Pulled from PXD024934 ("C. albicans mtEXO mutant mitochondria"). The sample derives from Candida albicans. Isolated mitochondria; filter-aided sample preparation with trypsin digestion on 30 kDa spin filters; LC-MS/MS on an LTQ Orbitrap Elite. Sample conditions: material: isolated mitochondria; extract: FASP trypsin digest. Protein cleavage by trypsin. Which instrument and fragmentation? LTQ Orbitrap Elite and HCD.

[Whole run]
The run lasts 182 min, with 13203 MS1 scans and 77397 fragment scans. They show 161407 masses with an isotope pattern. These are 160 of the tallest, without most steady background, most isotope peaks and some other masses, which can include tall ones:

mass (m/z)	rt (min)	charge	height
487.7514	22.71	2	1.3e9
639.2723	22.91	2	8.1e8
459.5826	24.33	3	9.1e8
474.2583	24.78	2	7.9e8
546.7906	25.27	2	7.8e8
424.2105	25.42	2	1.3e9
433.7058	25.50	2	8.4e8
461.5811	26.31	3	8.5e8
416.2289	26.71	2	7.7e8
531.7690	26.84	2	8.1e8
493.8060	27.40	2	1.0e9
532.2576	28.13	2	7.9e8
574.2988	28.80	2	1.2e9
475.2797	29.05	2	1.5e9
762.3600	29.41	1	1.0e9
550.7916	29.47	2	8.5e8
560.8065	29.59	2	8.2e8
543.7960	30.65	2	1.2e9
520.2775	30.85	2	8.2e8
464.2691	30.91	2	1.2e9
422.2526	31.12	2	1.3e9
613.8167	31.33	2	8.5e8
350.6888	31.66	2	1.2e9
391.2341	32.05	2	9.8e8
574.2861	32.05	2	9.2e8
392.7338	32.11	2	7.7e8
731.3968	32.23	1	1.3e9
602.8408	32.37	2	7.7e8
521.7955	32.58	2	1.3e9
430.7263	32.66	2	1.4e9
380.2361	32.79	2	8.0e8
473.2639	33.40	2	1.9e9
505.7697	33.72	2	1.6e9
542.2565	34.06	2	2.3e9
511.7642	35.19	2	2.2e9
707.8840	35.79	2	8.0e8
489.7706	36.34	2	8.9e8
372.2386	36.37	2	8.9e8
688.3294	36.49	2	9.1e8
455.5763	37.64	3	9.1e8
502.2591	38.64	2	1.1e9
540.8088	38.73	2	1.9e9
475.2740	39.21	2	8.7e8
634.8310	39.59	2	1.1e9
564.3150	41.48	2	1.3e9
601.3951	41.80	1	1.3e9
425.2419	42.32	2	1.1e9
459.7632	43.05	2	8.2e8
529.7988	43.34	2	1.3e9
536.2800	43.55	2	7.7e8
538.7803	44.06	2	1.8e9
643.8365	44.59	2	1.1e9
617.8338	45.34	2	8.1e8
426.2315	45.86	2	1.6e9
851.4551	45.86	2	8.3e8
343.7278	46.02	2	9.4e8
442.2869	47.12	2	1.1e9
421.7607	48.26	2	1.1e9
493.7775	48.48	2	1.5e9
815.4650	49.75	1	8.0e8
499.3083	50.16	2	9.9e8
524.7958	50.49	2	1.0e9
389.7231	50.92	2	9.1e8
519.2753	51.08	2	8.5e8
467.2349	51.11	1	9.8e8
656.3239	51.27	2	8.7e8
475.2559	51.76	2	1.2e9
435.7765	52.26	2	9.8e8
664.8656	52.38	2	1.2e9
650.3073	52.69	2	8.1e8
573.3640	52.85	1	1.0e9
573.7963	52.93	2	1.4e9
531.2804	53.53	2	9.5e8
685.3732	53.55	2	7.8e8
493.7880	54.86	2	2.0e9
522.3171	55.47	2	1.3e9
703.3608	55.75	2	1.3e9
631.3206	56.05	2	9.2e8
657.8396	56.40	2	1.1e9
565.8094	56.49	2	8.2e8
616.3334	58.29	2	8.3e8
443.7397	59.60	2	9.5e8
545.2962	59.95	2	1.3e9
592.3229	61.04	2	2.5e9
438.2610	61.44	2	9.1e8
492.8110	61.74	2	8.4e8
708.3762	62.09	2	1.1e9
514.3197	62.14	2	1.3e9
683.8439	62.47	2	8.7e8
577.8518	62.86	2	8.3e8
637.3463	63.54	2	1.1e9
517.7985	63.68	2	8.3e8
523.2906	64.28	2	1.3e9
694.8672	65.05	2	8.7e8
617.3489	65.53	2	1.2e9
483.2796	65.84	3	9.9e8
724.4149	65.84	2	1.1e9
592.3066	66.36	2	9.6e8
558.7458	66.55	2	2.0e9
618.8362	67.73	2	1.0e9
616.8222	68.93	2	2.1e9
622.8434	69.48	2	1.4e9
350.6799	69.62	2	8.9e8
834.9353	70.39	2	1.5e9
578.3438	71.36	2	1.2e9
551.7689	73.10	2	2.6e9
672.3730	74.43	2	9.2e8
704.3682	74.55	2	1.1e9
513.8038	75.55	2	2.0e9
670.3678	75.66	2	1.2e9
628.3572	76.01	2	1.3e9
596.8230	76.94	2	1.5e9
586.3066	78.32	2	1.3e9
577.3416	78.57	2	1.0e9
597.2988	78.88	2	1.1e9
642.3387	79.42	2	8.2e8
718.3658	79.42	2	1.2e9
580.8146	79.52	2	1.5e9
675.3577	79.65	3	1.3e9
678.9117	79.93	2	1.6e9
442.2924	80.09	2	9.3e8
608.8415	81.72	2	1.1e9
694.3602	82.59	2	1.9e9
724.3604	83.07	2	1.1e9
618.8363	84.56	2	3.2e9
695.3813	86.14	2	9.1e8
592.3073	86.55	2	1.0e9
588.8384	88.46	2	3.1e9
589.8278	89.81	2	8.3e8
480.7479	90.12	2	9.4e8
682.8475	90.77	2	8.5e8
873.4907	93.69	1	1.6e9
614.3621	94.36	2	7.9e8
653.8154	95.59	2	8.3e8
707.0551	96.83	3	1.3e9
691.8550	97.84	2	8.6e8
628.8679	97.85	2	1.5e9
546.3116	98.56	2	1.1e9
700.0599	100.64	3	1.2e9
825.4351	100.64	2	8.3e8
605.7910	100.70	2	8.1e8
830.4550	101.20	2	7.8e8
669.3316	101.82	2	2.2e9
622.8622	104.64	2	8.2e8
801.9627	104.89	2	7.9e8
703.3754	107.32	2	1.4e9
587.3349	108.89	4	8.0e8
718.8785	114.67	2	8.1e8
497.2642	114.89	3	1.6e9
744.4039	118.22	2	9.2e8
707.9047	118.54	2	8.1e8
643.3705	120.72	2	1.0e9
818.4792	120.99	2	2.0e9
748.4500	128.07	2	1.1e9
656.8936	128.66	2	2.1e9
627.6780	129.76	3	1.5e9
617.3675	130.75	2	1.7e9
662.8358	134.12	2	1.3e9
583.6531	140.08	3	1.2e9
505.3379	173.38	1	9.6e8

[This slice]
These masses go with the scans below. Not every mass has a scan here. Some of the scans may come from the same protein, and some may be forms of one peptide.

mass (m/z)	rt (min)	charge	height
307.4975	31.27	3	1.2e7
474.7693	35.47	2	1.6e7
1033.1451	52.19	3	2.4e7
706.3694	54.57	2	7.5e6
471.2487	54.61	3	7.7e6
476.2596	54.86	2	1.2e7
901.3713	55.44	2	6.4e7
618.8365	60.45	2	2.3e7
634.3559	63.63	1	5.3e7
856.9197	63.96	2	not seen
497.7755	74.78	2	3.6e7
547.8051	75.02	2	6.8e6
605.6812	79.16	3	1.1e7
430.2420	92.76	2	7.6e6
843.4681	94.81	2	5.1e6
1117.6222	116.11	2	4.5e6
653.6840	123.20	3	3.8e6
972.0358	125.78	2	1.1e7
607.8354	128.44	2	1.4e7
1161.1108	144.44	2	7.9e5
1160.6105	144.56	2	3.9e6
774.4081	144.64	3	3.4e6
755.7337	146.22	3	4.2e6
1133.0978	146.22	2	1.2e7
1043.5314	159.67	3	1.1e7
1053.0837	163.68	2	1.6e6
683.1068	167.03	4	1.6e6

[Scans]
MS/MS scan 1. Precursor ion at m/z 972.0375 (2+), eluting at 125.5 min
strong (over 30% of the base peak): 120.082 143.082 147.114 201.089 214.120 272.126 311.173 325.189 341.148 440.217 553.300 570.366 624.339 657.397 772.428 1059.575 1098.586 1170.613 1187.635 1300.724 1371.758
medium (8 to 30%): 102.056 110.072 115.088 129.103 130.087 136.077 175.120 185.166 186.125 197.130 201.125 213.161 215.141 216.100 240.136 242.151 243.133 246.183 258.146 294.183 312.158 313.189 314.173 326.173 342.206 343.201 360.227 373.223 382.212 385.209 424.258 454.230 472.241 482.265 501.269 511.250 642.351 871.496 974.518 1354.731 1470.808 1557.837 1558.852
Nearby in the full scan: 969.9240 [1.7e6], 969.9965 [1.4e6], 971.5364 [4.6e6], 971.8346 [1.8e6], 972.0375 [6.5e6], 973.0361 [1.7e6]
Identified fragments: none
Peptide: no peptide assigned

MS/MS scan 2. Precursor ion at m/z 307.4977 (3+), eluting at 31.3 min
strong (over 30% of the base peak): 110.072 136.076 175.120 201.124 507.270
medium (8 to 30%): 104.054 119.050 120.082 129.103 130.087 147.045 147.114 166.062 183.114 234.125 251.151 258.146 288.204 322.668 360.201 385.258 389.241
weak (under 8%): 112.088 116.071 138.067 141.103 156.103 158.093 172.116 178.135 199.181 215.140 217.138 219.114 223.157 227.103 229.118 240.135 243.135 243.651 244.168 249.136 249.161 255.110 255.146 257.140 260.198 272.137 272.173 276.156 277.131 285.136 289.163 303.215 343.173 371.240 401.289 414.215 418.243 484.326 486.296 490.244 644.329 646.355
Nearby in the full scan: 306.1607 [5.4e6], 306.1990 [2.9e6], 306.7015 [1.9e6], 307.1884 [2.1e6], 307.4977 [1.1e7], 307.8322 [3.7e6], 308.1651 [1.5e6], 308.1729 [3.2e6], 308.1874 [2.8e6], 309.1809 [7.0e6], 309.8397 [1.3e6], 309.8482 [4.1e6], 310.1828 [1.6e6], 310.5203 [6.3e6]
Identified fragments: y1 +R 175.120 | y2 +N 289.163 | y3 +A 360.201 | y4 +F 507.270 | y5 +H 644.329 | y5^2 322.668 | b3 +YIH 414.215 | y1-NH3 158.093 | y2-NH3 272.137 | y3-NH3 343.173 | y4-NH3 490.244 | a2 249.161 | int. FA 219.114 | int. IH-CO 223.157 | int. IH 251.151 | int. HF-CO 257.140 | int. HF 285.136 | immonium H 110.072 | immonium R-NH3 112.088 | immonium F 120.082 | immonium Y 136.076
Peptide: YIHFANR
Confidence: 0.99
Other contenders: nothing close

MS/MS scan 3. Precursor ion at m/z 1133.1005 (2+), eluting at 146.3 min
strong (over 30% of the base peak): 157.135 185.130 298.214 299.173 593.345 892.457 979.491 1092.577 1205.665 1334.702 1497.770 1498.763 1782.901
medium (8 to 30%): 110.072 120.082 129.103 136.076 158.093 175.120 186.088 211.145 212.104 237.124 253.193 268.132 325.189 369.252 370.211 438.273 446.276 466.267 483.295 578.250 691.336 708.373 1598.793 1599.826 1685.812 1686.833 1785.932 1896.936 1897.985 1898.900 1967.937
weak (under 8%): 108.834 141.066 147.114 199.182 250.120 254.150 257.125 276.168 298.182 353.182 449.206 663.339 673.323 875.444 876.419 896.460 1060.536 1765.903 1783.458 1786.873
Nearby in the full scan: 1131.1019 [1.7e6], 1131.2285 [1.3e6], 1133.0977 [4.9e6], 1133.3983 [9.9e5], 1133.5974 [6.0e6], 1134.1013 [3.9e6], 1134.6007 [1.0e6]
Identified fragments: y1 +R 175.120 | y2 +T 276.168 | y4 +GL 446.276 | y5 +F 593.345 | y6 +D 708.373 | y8 +PS 892.457 | y9 +S 979.491 | y10 +L 1092.577 | y11 +I 1205.665 | y12 +E 1334.702 | y13 +Y 1497.770 | y16 +PST 1782.901 | y17 +N 1896.936 | b2 +AI 185.130 | b3 +L 298.214 | b4 +A 369.252 | b5 +N 483.295 | b10 1060.536 | y1-NH3 158.093 | y6-NH3 691.336 | b5-NH3 466.267 | a2 157.135 | int. AN 186.088 | int. NP 212.104 | int. LAN 299.173 | int. PSTY 449.206 | int. PSTYE 578.250 | immonium F 120.082 | immonium Y 136.076 | y13+i 1498.763
Peptide: AILANPSTYEILSPSDFGLTR
Confidence: 0.99
Other contenders: nothing close

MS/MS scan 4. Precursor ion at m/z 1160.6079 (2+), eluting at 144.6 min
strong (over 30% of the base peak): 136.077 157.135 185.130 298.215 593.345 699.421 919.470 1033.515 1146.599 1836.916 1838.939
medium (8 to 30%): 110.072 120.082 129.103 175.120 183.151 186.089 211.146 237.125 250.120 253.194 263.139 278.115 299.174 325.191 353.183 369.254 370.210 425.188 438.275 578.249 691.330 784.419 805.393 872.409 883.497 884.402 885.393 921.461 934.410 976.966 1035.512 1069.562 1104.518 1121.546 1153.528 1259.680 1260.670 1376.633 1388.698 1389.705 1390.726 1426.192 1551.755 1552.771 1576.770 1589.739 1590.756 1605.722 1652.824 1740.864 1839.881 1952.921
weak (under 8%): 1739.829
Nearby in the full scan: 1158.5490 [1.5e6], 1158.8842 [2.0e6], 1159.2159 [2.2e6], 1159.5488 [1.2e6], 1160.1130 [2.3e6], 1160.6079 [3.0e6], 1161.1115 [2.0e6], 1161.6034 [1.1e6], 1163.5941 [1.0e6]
Identified fragments: y1 +R 175.120 | y5 593.345 | y8 +PND 919.470 | y9 +N 1033.515 | y10 +L 1146.599 | y11 +I 1259.680 | y14 +TYE 1652.824 | y16 +PS 1836.916 | b2 +AI 185.130 | b3 +L 298.215 | b4 +A 369.254 | y7-NH3 805.393 | a2 157.135 | int. AN 186.089 | int. LAN 299.174 | int. LNP 325.191 | int. ILNP 438.275 | int. PSTYE 578.249 | int. PSTYEI 691.330 | immonium F 120.082 | immonium Y 136.077
Peptide: AILANPSTYEILNPNDFGLTR with an M+1 precursor
Confidence: 0.90
Other contenders: AILAN[Deamidated]PSTYEILNPNDFGLTR [0.05]
Either deamidation, or the instrument picked a heavier isotope.

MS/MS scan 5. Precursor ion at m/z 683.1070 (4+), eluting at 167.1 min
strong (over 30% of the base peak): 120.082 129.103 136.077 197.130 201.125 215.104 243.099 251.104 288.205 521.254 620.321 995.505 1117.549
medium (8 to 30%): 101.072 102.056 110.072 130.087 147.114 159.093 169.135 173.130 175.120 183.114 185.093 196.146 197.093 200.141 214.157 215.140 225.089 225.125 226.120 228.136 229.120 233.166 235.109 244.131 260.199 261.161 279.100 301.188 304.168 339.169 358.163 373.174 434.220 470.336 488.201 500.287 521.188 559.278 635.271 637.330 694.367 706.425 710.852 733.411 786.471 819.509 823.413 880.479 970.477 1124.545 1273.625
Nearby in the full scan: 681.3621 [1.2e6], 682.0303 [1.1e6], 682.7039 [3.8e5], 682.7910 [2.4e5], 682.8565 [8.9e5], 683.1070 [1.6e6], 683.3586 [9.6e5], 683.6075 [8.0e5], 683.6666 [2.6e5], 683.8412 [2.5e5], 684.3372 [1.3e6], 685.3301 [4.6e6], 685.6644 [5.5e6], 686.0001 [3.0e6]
Identified fragments: y1 +K 147.114 | y2 +L 260.199 | y4 +PL 470.336 | b17^2 970.477 | y1-H2O 129.103 | y1-NH3 130.087 | b2-NH3 225.125 | b3-NH3 339.169 | a1 101.072 | a2 214.157 | immonium H 110.072 | immonium F 120.082
Peptide: QLNIDDVDSIIKDFHADMSTPLLK with an M+1 precursor
Confidence: 0.60
Other contenders: nothing close

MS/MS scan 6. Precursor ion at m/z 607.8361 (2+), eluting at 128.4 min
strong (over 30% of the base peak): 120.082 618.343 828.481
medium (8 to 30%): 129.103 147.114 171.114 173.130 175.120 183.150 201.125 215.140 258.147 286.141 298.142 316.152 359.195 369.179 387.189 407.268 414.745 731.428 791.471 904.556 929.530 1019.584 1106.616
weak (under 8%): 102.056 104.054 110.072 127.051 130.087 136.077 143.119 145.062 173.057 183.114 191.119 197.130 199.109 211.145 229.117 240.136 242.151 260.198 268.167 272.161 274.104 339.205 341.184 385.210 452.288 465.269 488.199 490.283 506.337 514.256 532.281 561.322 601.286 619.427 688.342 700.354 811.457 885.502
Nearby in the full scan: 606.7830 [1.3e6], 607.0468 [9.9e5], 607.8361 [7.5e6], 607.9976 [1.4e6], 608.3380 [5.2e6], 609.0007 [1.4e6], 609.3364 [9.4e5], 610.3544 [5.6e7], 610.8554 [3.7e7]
Identified fragments: y1 +R 175.120 | y4 +LMA 490.283 | y5 +A 561.322 | y6 +G 618.343 | y7 +L 731.428 | y8 +P 828.481 | y8^2 414.745 | y9 +T 929.530 | y9^2 465.269 | b2 +N[Deamidated]G 173.057 | b3 +I 286.141 | b4 +T 387.189 | y8-NH3 811.457 | b4-H2O 369.179 | a2 145.062 | a3 258.147 | a4 359.195 | int. GI-CO 143.119 | int. GI 171.114 | int. PL-CO 183.150 | int. IT-H2O 197.130 | int. TP 199.109 | int. PL 211.145 | int. IT 215.140 | int. LGA 242.151 | int. PLG 268.167 | int. GIT 272.161 | int. PLGA 339.205 | int. PLGAL 452.288 | immonium M 104.054
Peptide: N[Deamidated]GITPLGALMAR
Confidence: 0.98
Other contenders: nothing close

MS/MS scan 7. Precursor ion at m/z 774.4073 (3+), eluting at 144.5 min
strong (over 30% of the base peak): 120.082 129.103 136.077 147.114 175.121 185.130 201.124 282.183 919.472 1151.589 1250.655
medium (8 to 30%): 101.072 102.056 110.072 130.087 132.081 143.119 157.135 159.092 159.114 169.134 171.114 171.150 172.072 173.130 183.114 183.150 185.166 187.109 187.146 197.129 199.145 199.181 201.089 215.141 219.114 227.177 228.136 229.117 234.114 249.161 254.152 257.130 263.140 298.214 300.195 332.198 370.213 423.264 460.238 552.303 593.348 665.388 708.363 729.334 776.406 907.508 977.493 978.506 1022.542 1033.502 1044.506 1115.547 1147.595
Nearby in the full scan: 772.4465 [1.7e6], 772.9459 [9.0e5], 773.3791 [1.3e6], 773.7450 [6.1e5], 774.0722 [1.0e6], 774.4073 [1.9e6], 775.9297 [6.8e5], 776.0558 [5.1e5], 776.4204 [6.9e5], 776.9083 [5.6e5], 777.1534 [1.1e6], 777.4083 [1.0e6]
Identified fragments: y1 +R 175.121 | y5 593.348 | y6 +D 708.363 | y8 +PN 919.472 | y8^2 460.238 | y9 +N 1033.502 | y13^2 776.406 | b2 +AI 185.130 | b3 +L 298.214 | a2 157.135 | immonium E 102.056 | immonium F 120.082 | immonium Y 136.077
Peptide: AILANPSTYEILNPNDFGLTR with an M+2 precursor
Confidence: 0.50
Other contenders: AILAN[Deamidated]PSTYEILNPNDFGLTR with an M+1 precursor [0.20]
Either deamidation, or the instrument picked a heavier isotope.

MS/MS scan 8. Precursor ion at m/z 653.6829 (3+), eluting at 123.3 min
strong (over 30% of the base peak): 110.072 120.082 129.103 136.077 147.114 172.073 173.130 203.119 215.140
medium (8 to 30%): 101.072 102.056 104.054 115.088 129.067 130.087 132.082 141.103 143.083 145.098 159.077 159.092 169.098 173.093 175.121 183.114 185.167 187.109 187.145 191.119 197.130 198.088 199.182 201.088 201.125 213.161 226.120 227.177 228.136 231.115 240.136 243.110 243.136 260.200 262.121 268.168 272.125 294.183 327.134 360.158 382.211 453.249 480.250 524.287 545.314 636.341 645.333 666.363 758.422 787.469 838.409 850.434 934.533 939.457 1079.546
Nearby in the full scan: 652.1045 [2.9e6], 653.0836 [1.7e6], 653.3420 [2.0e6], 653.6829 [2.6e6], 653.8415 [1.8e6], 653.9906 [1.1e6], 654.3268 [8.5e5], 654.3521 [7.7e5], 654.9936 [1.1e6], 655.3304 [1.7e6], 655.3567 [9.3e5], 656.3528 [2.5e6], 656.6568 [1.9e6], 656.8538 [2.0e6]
Identified fragments: none
Peptide: none found

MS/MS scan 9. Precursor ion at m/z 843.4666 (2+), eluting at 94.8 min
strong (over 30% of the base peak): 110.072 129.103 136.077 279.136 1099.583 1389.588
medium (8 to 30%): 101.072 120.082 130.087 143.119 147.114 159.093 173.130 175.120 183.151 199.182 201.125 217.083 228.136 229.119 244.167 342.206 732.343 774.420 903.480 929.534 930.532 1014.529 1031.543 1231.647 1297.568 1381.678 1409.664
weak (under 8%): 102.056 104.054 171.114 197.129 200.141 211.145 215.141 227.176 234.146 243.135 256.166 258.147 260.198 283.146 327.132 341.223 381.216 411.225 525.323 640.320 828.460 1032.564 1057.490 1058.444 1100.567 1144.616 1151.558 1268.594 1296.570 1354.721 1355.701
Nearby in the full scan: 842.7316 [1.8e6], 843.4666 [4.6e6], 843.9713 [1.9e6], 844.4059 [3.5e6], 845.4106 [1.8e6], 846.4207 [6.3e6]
Identified fragments: y1 +K 147.114 | y2 +I 260.198 | y4 +HQ 525.323 | y7 +YSQ 903.480 | y8 +Q 1031.543 | y9 +L 1144.616 | y10 +S 1231.647 | b2 +LD 229.119 | b3 +L 342.206 | y1-H2O 129.103 | y1-NH3 130.087 | a2 201.125 | immonium Q 101.072 | immonium H 110.072 | immonium Y 136.077
Peptide: LDLLSLQYSQHQIK
Confidence: 0.99
Other contenders: nothing close

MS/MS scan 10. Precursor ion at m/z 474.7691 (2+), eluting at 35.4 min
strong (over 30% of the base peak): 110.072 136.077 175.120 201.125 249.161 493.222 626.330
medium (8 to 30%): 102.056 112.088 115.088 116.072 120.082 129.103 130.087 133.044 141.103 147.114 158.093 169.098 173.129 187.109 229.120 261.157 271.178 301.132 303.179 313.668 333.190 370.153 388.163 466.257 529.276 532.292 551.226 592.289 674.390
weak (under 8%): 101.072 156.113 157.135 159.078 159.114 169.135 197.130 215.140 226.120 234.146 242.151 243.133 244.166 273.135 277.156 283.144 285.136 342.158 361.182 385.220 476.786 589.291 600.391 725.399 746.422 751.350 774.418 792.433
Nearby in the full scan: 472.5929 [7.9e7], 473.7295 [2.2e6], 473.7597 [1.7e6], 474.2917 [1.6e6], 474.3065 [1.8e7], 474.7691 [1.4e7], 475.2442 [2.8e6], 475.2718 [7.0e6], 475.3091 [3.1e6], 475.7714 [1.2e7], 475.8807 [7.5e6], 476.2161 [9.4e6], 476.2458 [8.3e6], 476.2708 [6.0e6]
Identified fragments: y1 +R 175.120 | y6 792.433 | b3 +RVE 385.220 | b4 +F 532.292 | b6 +IE 774.418 | y1-NH3 158.093 | a6 746.422 | p-NH3^2 466.257 | immonium E 102.056 | immonium R-NH3 112.088 | immonium F 120.082
Peptide: RVEFIER
Confidence: 0.95
Other contenders: nothing close

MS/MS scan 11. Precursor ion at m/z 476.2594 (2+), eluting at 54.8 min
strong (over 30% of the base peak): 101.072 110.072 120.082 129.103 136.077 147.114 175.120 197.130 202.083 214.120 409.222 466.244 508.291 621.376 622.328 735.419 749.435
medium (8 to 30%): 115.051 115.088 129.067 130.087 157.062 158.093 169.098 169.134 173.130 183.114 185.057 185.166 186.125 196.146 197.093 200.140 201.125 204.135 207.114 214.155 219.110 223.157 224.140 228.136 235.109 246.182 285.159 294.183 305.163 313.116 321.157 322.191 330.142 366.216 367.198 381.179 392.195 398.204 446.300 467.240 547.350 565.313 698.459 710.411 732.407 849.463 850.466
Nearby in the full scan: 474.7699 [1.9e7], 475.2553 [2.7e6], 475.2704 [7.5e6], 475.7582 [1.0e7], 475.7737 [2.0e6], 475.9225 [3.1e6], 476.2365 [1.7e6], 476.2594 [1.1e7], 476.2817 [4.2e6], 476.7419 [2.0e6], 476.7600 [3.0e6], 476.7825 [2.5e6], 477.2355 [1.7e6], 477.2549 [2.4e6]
Identified fragments: y1 +R 175.120 | y2 +F 322.191 | y3 +S 409.222 | y4 +V 508.291 | y5 +L 621.376 | y6 +Q 749.435 | b2 +SN 202.083 | b3 +Q 330.142 | y1-NH3 158.093 | y2-NH3 305.163 | y3-NH3 392.195 | y6-NH3 732.407 | y6-H2O^2 366.216 | b2-NH3 185.057 | b3-NH3 313.116 | immonium Q 101.072 | immonium F 120.082
Peptide: SNQLVSFR with an M+1 precursor
Confidence: 0.99
Other contenders: nothing close

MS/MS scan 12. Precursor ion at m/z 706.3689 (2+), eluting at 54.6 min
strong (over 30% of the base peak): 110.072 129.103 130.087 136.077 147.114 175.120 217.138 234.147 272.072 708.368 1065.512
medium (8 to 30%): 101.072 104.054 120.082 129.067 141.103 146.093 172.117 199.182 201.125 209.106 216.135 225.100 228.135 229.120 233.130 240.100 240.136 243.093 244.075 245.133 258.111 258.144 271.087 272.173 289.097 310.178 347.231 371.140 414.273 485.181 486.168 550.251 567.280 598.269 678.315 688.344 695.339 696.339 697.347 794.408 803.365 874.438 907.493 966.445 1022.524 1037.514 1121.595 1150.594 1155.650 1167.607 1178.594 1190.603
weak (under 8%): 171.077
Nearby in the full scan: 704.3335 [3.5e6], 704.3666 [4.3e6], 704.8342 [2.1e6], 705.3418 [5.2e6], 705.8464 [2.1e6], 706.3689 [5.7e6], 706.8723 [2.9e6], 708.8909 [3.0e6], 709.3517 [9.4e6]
Identified fragments: y1 +K 147.114 | y2 +S 234.147 | y3 +L 347.231 | y10 1167.607 | b2 +MI 245.133 | b6 688.344 | b8 +DY 966.445 | b9 +V 1065.512 | b10 +L 1178.594 | y1-H2O 129.103 | y1-NH3 130.087 | y2-H2O 216.135 | a2 217.138 | a9 1037.514 | a10 1150.594 | immonium M 104.054 | immonium Y 136.077
Peptide: MITADRDYVLSK
Confidence: 0.98
Other contenders: nothing close
Probably co-isolated: QC[Carbamidomethyl]VDIVQQEYK (2+), giving b2 289.097 | y2 310.178 | y4 567.280 | y5 695.339 | y6 794.408 | y7 907.493 | y8 1022.524 | y9 1121.595

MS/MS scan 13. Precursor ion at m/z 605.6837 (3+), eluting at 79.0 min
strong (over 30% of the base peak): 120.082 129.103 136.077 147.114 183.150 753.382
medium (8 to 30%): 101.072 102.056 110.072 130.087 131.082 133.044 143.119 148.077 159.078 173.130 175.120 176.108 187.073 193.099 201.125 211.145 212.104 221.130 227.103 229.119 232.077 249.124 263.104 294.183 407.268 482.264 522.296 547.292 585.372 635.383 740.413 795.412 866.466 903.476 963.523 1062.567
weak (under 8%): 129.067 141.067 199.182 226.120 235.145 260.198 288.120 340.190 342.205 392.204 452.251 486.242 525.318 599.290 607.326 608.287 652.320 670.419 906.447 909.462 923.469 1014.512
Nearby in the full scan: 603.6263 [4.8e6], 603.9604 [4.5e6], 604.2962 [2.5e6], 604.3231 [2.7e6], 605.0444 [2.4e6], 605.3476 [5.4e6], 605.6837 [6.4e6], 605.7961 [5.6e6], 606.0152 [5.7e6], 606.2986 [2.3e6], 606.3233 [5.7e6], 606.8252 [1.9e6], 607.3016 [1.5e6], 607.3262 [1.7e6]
Identified fragments: y1 +K 147.114 | y2 +I 260.198 | y4 +HQ 525.318 | y6 +SQ 740.413 | y7 +Y 903.476 | b6 670.419 | y1-H2O 129.103 | y1-NH3 130.087 | y8-NH3 1014.512 | y10-H2O^2 607.326 | b3-NH3 340.190 | int. LDL 342.205 | immonium Q 101.072 | immonium H 110.072 | immonium Y 136.077
Peptide: KLDLLSLQYSQHQIK with an M+1 precursor
Confidence: 0.90
Other contenders: nothing close

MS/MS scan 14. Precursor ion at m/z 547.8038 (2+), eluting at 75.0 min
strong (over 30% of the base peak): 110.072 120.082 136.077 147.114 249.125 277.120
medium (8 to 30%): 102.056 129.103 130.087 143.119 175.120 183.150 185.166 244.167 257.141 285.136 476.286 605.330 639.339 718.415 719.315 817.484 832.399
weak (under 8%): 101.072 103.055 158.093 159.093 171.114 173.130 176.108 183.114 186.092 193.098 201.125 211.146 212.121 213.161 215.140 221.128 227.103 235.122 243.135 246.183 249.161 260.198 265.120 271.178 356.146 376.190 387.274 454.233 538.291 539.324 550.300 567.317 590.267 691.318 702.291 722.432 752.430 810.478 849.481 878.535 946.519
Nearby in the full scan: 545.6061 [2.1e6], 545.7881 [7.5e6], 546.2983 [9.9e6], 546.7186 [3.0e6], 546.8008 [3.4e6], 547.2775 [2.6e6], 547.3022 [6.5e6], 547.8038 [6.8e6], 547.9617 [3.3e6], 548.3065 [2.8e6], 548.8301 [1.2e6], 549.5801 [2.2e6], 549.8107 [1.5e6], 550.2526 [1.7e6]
Identified fragments: y1 +R 175.120 | y4 +STL 476.286 | y5 +E 605.330 | y6 +I 718.415 | y7 +V 817.484 | y8 +E 946.519 | b2 +FE 277.120 | b3 +V 376.190 | y1-NH3 158.093 | y2-NH3 271.178 | a2 249.125 | p-H2O^2 538.291 | int. VI-CO 185.166 | int. VI 213.161 | int. TL 215.140 | int. IE 243.135 | immonium E 102.056 | immonium F 120.082
Peptide: FEVIESTLR with an M+1 precursor
Confidence: 0.99
Other contenders: nothing close

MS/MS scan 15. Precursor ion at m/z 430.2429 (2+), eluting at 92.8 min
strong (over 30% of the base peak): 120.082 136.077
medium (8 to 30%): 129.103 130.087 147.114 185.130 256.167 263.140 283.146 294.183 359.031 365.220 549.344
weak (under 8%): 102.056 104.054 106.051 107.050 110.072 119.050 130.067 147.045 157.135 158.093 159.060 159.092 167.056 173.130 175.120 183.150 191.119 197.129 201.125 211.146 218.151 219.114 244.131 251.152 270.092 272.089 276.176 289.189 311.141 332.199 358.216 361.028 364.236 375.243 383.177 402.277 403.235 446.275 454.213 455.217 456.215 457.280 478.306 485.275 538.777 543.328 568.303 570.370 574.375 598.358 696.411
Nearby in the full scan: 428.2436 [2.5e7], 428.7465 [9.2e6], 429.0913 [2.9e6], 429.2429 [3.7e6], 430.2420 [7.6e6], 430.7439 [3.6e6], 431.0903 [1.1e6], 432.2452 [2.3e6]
Identified fragments: y1 +K 147.114 | y2 +F 294.183 | y3 +A 365.220 | y4 +L 478.306 | y5 +A 549.344 | y6 +F 696.411 | b2 +YF 311.141 | y1-H2O 129.103 | y1-NH3 130.087 | a2 283.146 | int. AL-CO 157.135 | int. AL 185.130 | int. FA-CO 191.119 | int. FA 219.114 | int. ALA 256.167 | int. FAL 332.199 | int. FALA 403.235 | immonium F 120.082 | immonium Y 136.077
Peptide: YFALAFK
Confidence: 0.99
Other contenders: nothing close

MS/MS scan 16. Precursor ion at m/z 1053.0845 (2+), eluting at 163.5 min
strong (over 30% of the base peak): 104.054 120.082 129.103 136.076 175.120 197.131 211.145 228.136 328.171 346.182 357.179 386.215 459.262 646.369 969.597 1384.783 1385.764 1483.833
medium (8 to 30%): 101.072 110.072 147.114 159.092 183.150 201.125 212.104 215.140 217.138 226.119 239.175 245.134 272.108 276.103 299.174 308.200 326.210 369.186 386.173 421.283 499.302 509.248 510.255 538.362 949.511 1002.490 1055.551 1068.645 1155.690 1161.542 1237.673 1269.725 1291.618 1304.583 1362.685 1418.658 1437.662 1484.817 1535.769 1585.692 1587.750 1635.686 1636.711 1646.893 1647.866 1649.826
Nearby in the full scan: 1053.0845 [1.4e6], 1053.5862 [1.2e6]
Identified fragments: y1 +R 175.120 | y3 +PN 386.215 | y4 +L 499.302 | y5 +F 646.369 | y8 +PLI 969.597 | y9 +V 1068.645 | y10 +S 1155.690 | y11 +N 1269.725 | y12 +D 1384.783 | y13 +V 1483.833 | y14 +Y 1646.893 | b2 +IT 215.140 | b3 +M 346.182 | b4 +L 459.262 | y3-NH3 369.186 | b2-H2O 197.131 | b3-H2O 328.171 | int. PL-CO 183.150 | int. PL 211.145 | int. PN 212.104 | int. ML-CO 217.138 | int. ML 245.134 | int. TMLY 509.248 | immonium M 104.054 | immonium F 120.082 | immonium Y 136.076
Peptide: ITMLYVDNSVPLIFLPNR
Confidence: 0.99
Other contenders: nothing close

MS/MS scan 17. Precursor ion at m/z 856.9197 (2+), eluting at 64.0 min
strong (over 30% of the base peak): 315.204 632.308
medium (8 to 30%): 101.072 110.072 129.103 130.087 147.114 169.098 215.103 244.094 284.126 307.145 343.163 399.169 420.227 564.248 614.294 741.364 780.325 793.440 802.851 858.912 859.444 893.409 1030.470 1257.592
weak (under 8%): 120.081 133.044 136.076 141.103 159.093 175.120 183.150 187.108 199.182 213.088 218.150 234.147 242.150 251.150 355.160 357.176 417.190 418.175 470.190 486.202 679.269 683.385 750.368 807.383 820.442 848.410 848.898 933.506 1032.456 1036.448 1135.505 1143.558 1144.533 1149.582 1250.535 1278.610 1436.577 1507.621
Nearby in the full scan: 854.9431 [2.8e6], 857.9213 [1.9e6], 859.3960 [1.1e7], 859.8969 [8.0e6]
Identified fragments: y1 +K 147.114 | y2 +C[Carbamidomethyl] 307.145 | y4 +EQ 564.248 | y5 +D 679.269 | y6 +T 780.325 | y7 +L 893.409 | y8 +H 1030.470 | y9 +L 1143.558 | y10 +N 1257.592 | y13^2 +DQL 807.383 | b2 +VD 215.103 | b3 +Q 343.163 | b6 +LNL 683.385 | b7 +H 820.442 | b8 +L 933.506 | b10 +TD 1149.582 | y1-H2O 129.103 | y1-NH3 130.087 | y3-H2O 417.190 | y3-NH3 418.175 | y12-NH3^2 741.364 | a2 187.108 | p-NH3^2 848.410 | int. DQL 357.176 | immonium Q 101.072 | immonium H 110.072 | immonium C(cam) 133.044
Peptide: VDQLNLHLTDEQC[Carbamidomethyl]K
Confidence: 0.99
Other contenders: nothing close

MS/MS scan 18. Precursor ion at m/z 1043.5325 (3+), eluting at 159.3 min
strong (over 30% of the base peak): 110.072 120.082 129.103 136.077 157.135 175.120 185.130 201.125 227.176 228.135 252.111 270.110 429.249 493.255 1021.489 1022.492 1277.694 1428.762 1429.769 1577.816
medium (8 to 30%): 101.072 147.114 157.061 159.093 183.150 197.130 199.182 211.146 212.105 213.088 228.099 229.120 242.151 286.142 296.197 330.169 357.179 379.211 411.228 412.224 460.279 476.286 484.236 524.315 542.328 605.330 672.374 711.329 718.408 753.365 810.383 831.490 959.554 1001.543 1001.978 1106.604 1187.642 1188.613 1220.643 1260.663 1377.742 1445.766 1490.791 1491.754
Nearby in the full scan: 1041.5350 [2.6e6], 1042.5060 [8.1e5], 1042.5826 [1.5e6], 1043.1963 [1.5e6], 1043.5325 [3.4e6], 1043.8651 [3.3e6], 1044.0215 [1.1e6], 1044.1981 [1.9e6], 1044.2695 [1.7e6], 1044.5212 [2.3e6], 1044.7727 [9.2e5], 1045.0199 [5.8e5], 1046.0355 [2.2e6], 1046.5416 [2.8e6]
Identified fragments: y1 +R 175.120 | y4 +STL 476.286 | y5 +E 605.330 | y6 +I 718.408 | y7 +L 831.490 | y8 +Q 959.554 | y9 +F 1106.604 | y10 +N 1220.643 | y11 +G 1277.694 | y13 +NV 1490.791 | y14 +S 1577.816 | b2 +IQ 242.151 | b3 +H 379.211 | b4 +N 493.255 | b6 +PY 753.365 | b7 +G 810.383 | b9 +PN 1021.489 | y11-NH3 1260.663 | int. PGD 270.110 | int. IES 330.169 | immonium Q 101.072 | immonium H 110.072 | immonium F 120.082 | immonium Y 136.077 | b9+i 1022.492
Peptide: IQHNPYGPNPGDFLSNVGNFQLIESTLR with an M+1 precursor
Confidence: 0.99
Other contenders: nothing close

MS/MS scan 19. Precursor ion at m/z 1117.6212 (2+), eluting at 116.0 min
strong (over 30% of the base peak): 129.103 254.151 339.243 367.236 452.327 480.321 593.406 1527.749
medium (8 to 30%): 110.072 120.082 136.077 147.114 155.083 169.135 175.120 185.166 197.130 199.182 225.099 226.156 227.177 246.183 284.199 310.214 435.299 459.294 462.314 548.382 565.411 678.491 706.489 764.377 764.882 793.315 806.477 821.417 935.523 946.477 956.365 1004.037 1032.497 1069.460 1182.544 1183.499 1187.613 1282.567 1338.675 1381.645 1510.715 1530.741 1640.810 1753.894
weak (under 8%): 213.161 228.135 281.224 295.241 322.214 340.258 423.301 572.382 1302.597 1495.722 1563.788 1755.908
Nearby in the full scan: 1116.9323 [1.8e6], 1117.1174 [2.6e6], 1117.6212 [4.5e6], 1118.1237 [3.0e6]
Identified fragments: y1 +K 147.114 | y2 +V 246.183 | y4 +NV 459.294 | y5 +L 572.382 | y7 +AY 806.477 | y8 +E 935.523 | y10 +HD 1187.613 | y13 +PQD 1527.749 | y13^2 764.377 | y18^2 1004.037 | b2 +LI 227.177 | b3 +G 284.199 | b5 +PV 480.321 | b6 +L 593.406 | b7 +L 706.489 | y1-H2O 129.103 | y13-NH3 1510.715 | b5-H2O 462.314 | a2 199.182 | a5 452.327 | a6 565.411 | a7 678.491 | int. GP 155.083 | int. PV-CO 169.135 | int. VL-CO 185.166 | int. PV 197.130 | int. VL 213.161 | int. LN 228.135 | int. GPV 254.151 | int. PVL 310.214 | int. IGPV 367.236 | int. PVLL 423.301 | immonium H 110.072 | immonium Y 136.077 | y13^2+i 764.882
Peptide: LIGPVLLPQDHDEAYLNVVK with an M+1 precursor
Confidence: 0.99
Other contenders: nothing close

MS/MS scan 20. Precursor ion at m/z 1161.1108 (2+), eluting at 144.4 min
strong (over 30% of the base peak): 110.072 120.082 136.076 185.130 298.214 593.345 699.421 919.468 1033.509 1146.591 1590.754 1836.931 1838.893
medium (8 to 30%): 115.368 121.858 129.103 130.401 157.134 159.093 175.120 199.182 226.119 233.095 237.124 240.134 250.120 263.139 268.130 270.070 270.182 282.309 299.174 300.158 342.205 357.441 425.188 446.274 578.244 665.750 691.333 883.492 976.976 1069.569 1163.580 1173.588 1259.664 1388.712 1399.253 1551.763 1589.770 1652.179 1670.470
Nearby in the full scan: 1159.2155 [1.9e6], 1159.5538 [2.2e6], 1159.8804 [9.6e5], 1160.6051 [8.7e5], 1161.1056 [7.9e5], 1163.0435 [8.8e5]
Identified fragments: y1 +R 175.120 | y4 +GLT 446.274 | y5 +F 593.345 | y8 +PND 919.468 | y9 +N 1033.509 | y10 +L 1146.591 | y11 +I 1259.664 | y12 +E 1388.712 | y13 +Y 1551.763 | y16 +PST 1836.931 | b2 +AI 185.130 | b3 +L 298.214 | y6-NH3 691.333 | a2 157.134 | int. LAN 299.174 | int. PSTYE 578.244 | immonium F 120.082 | immonium Y 136.076
Peptide: AILANPSTYEILNPNDFGLTR with an M+2 precursor
Confidence: 0.95
Other contenders: nothing close

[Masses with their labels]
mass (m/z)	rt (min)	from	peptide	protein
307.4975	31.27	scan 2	YIHFANR	LYS21
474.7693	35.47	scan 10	RVEFIER	YKE2
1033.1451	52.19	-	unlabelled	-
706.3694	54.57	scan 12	MITADRDYVLSK	a variant or close relative of LYS21
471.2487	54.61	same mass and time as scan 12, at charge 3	MITADRDYVLSK	a variant or close relative of LYS21
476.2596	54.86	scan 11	SNQLVSFR with an M+1 precursor	YKE2
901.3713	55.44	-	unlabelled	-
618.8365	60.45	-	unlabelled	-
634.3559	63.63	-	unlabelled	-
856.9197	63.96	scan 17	VDQLNLHLTDEQC[Carbamidomethyl]K	LYS21
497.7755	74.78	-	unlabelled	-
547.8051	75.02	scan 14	FEVIESTLR with an M+1 precursor	a variant or close relative of LYS21
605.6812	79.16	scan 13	KLDLLSLQYSQHQIK with an M+1 precursor	YKE2
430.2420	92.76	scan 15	YFALAFK	ROB1
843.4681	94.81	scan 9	LDLLSLQYSQHQIK	YKE2
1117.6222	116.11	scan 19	LIGPVLLPQDHDEAYLNVVK with an M+1 precursor	YKE2
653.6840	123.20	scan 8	unlabelled	-
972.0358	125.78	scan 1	unlabelled	-
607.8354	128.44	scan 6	N[Deamidated]GITPLGALMAR	a variant or close relative of LYS21
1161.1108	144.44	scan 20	AILANPSTYEILNPNDFGLTR with an M+2 precursor	a variant or close relative of LYS21
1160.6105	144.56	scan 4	AILANPSTYEILNPNDFGLTR with an M+1 precursor	a variant or close relative of LYS21
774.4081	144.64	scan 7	AILANPSTYEILNPNDFGLTR with an M+2 precursor (uncertain)	a variant or close relative of LYS21, if the peptide is right
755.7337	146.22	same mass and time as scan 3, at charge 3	AILANPSTYEILSPSDFGLTR	LYS21
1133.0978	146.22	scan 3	AILANPSTYEILSPSDFGLTR	LYS21
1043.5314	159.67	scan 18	IQHNPYGPNPGDFLSNVGNFQLIESTLR with an M+1 precursor	LYS21
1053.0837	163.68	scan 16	ITMLYVDNSVPLIFLPNR	ROB1
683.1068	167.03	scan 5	QLNIDDVDSIIKDFHADMSTPLLK with an M+1 precursor (uncertain)	LYS21, if the peptide is right

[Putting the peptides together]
- Scans 2, 3, 4, 6, 12, 14, 17, 18 and 20: 8 peptides of homocitrate synthase (LYS21, Q59VG1) or of its close relatives. Scans 5 and 7 may belong here too.
- Scans 9, 10, 11, 13 and 19: 5 peptides of Tubulin-binding prefolding complex subunit (YKE2, A0A1D8PU06). These scans cover residues 30-52 and 97-123 of its 167 residues.
- Scans 15 and 16: 2 peptides of Transcription factor ROB1 (ROB1, A0A1D8PFP2). These scans cover residues 370-376 and 545-562 of its 991 residues.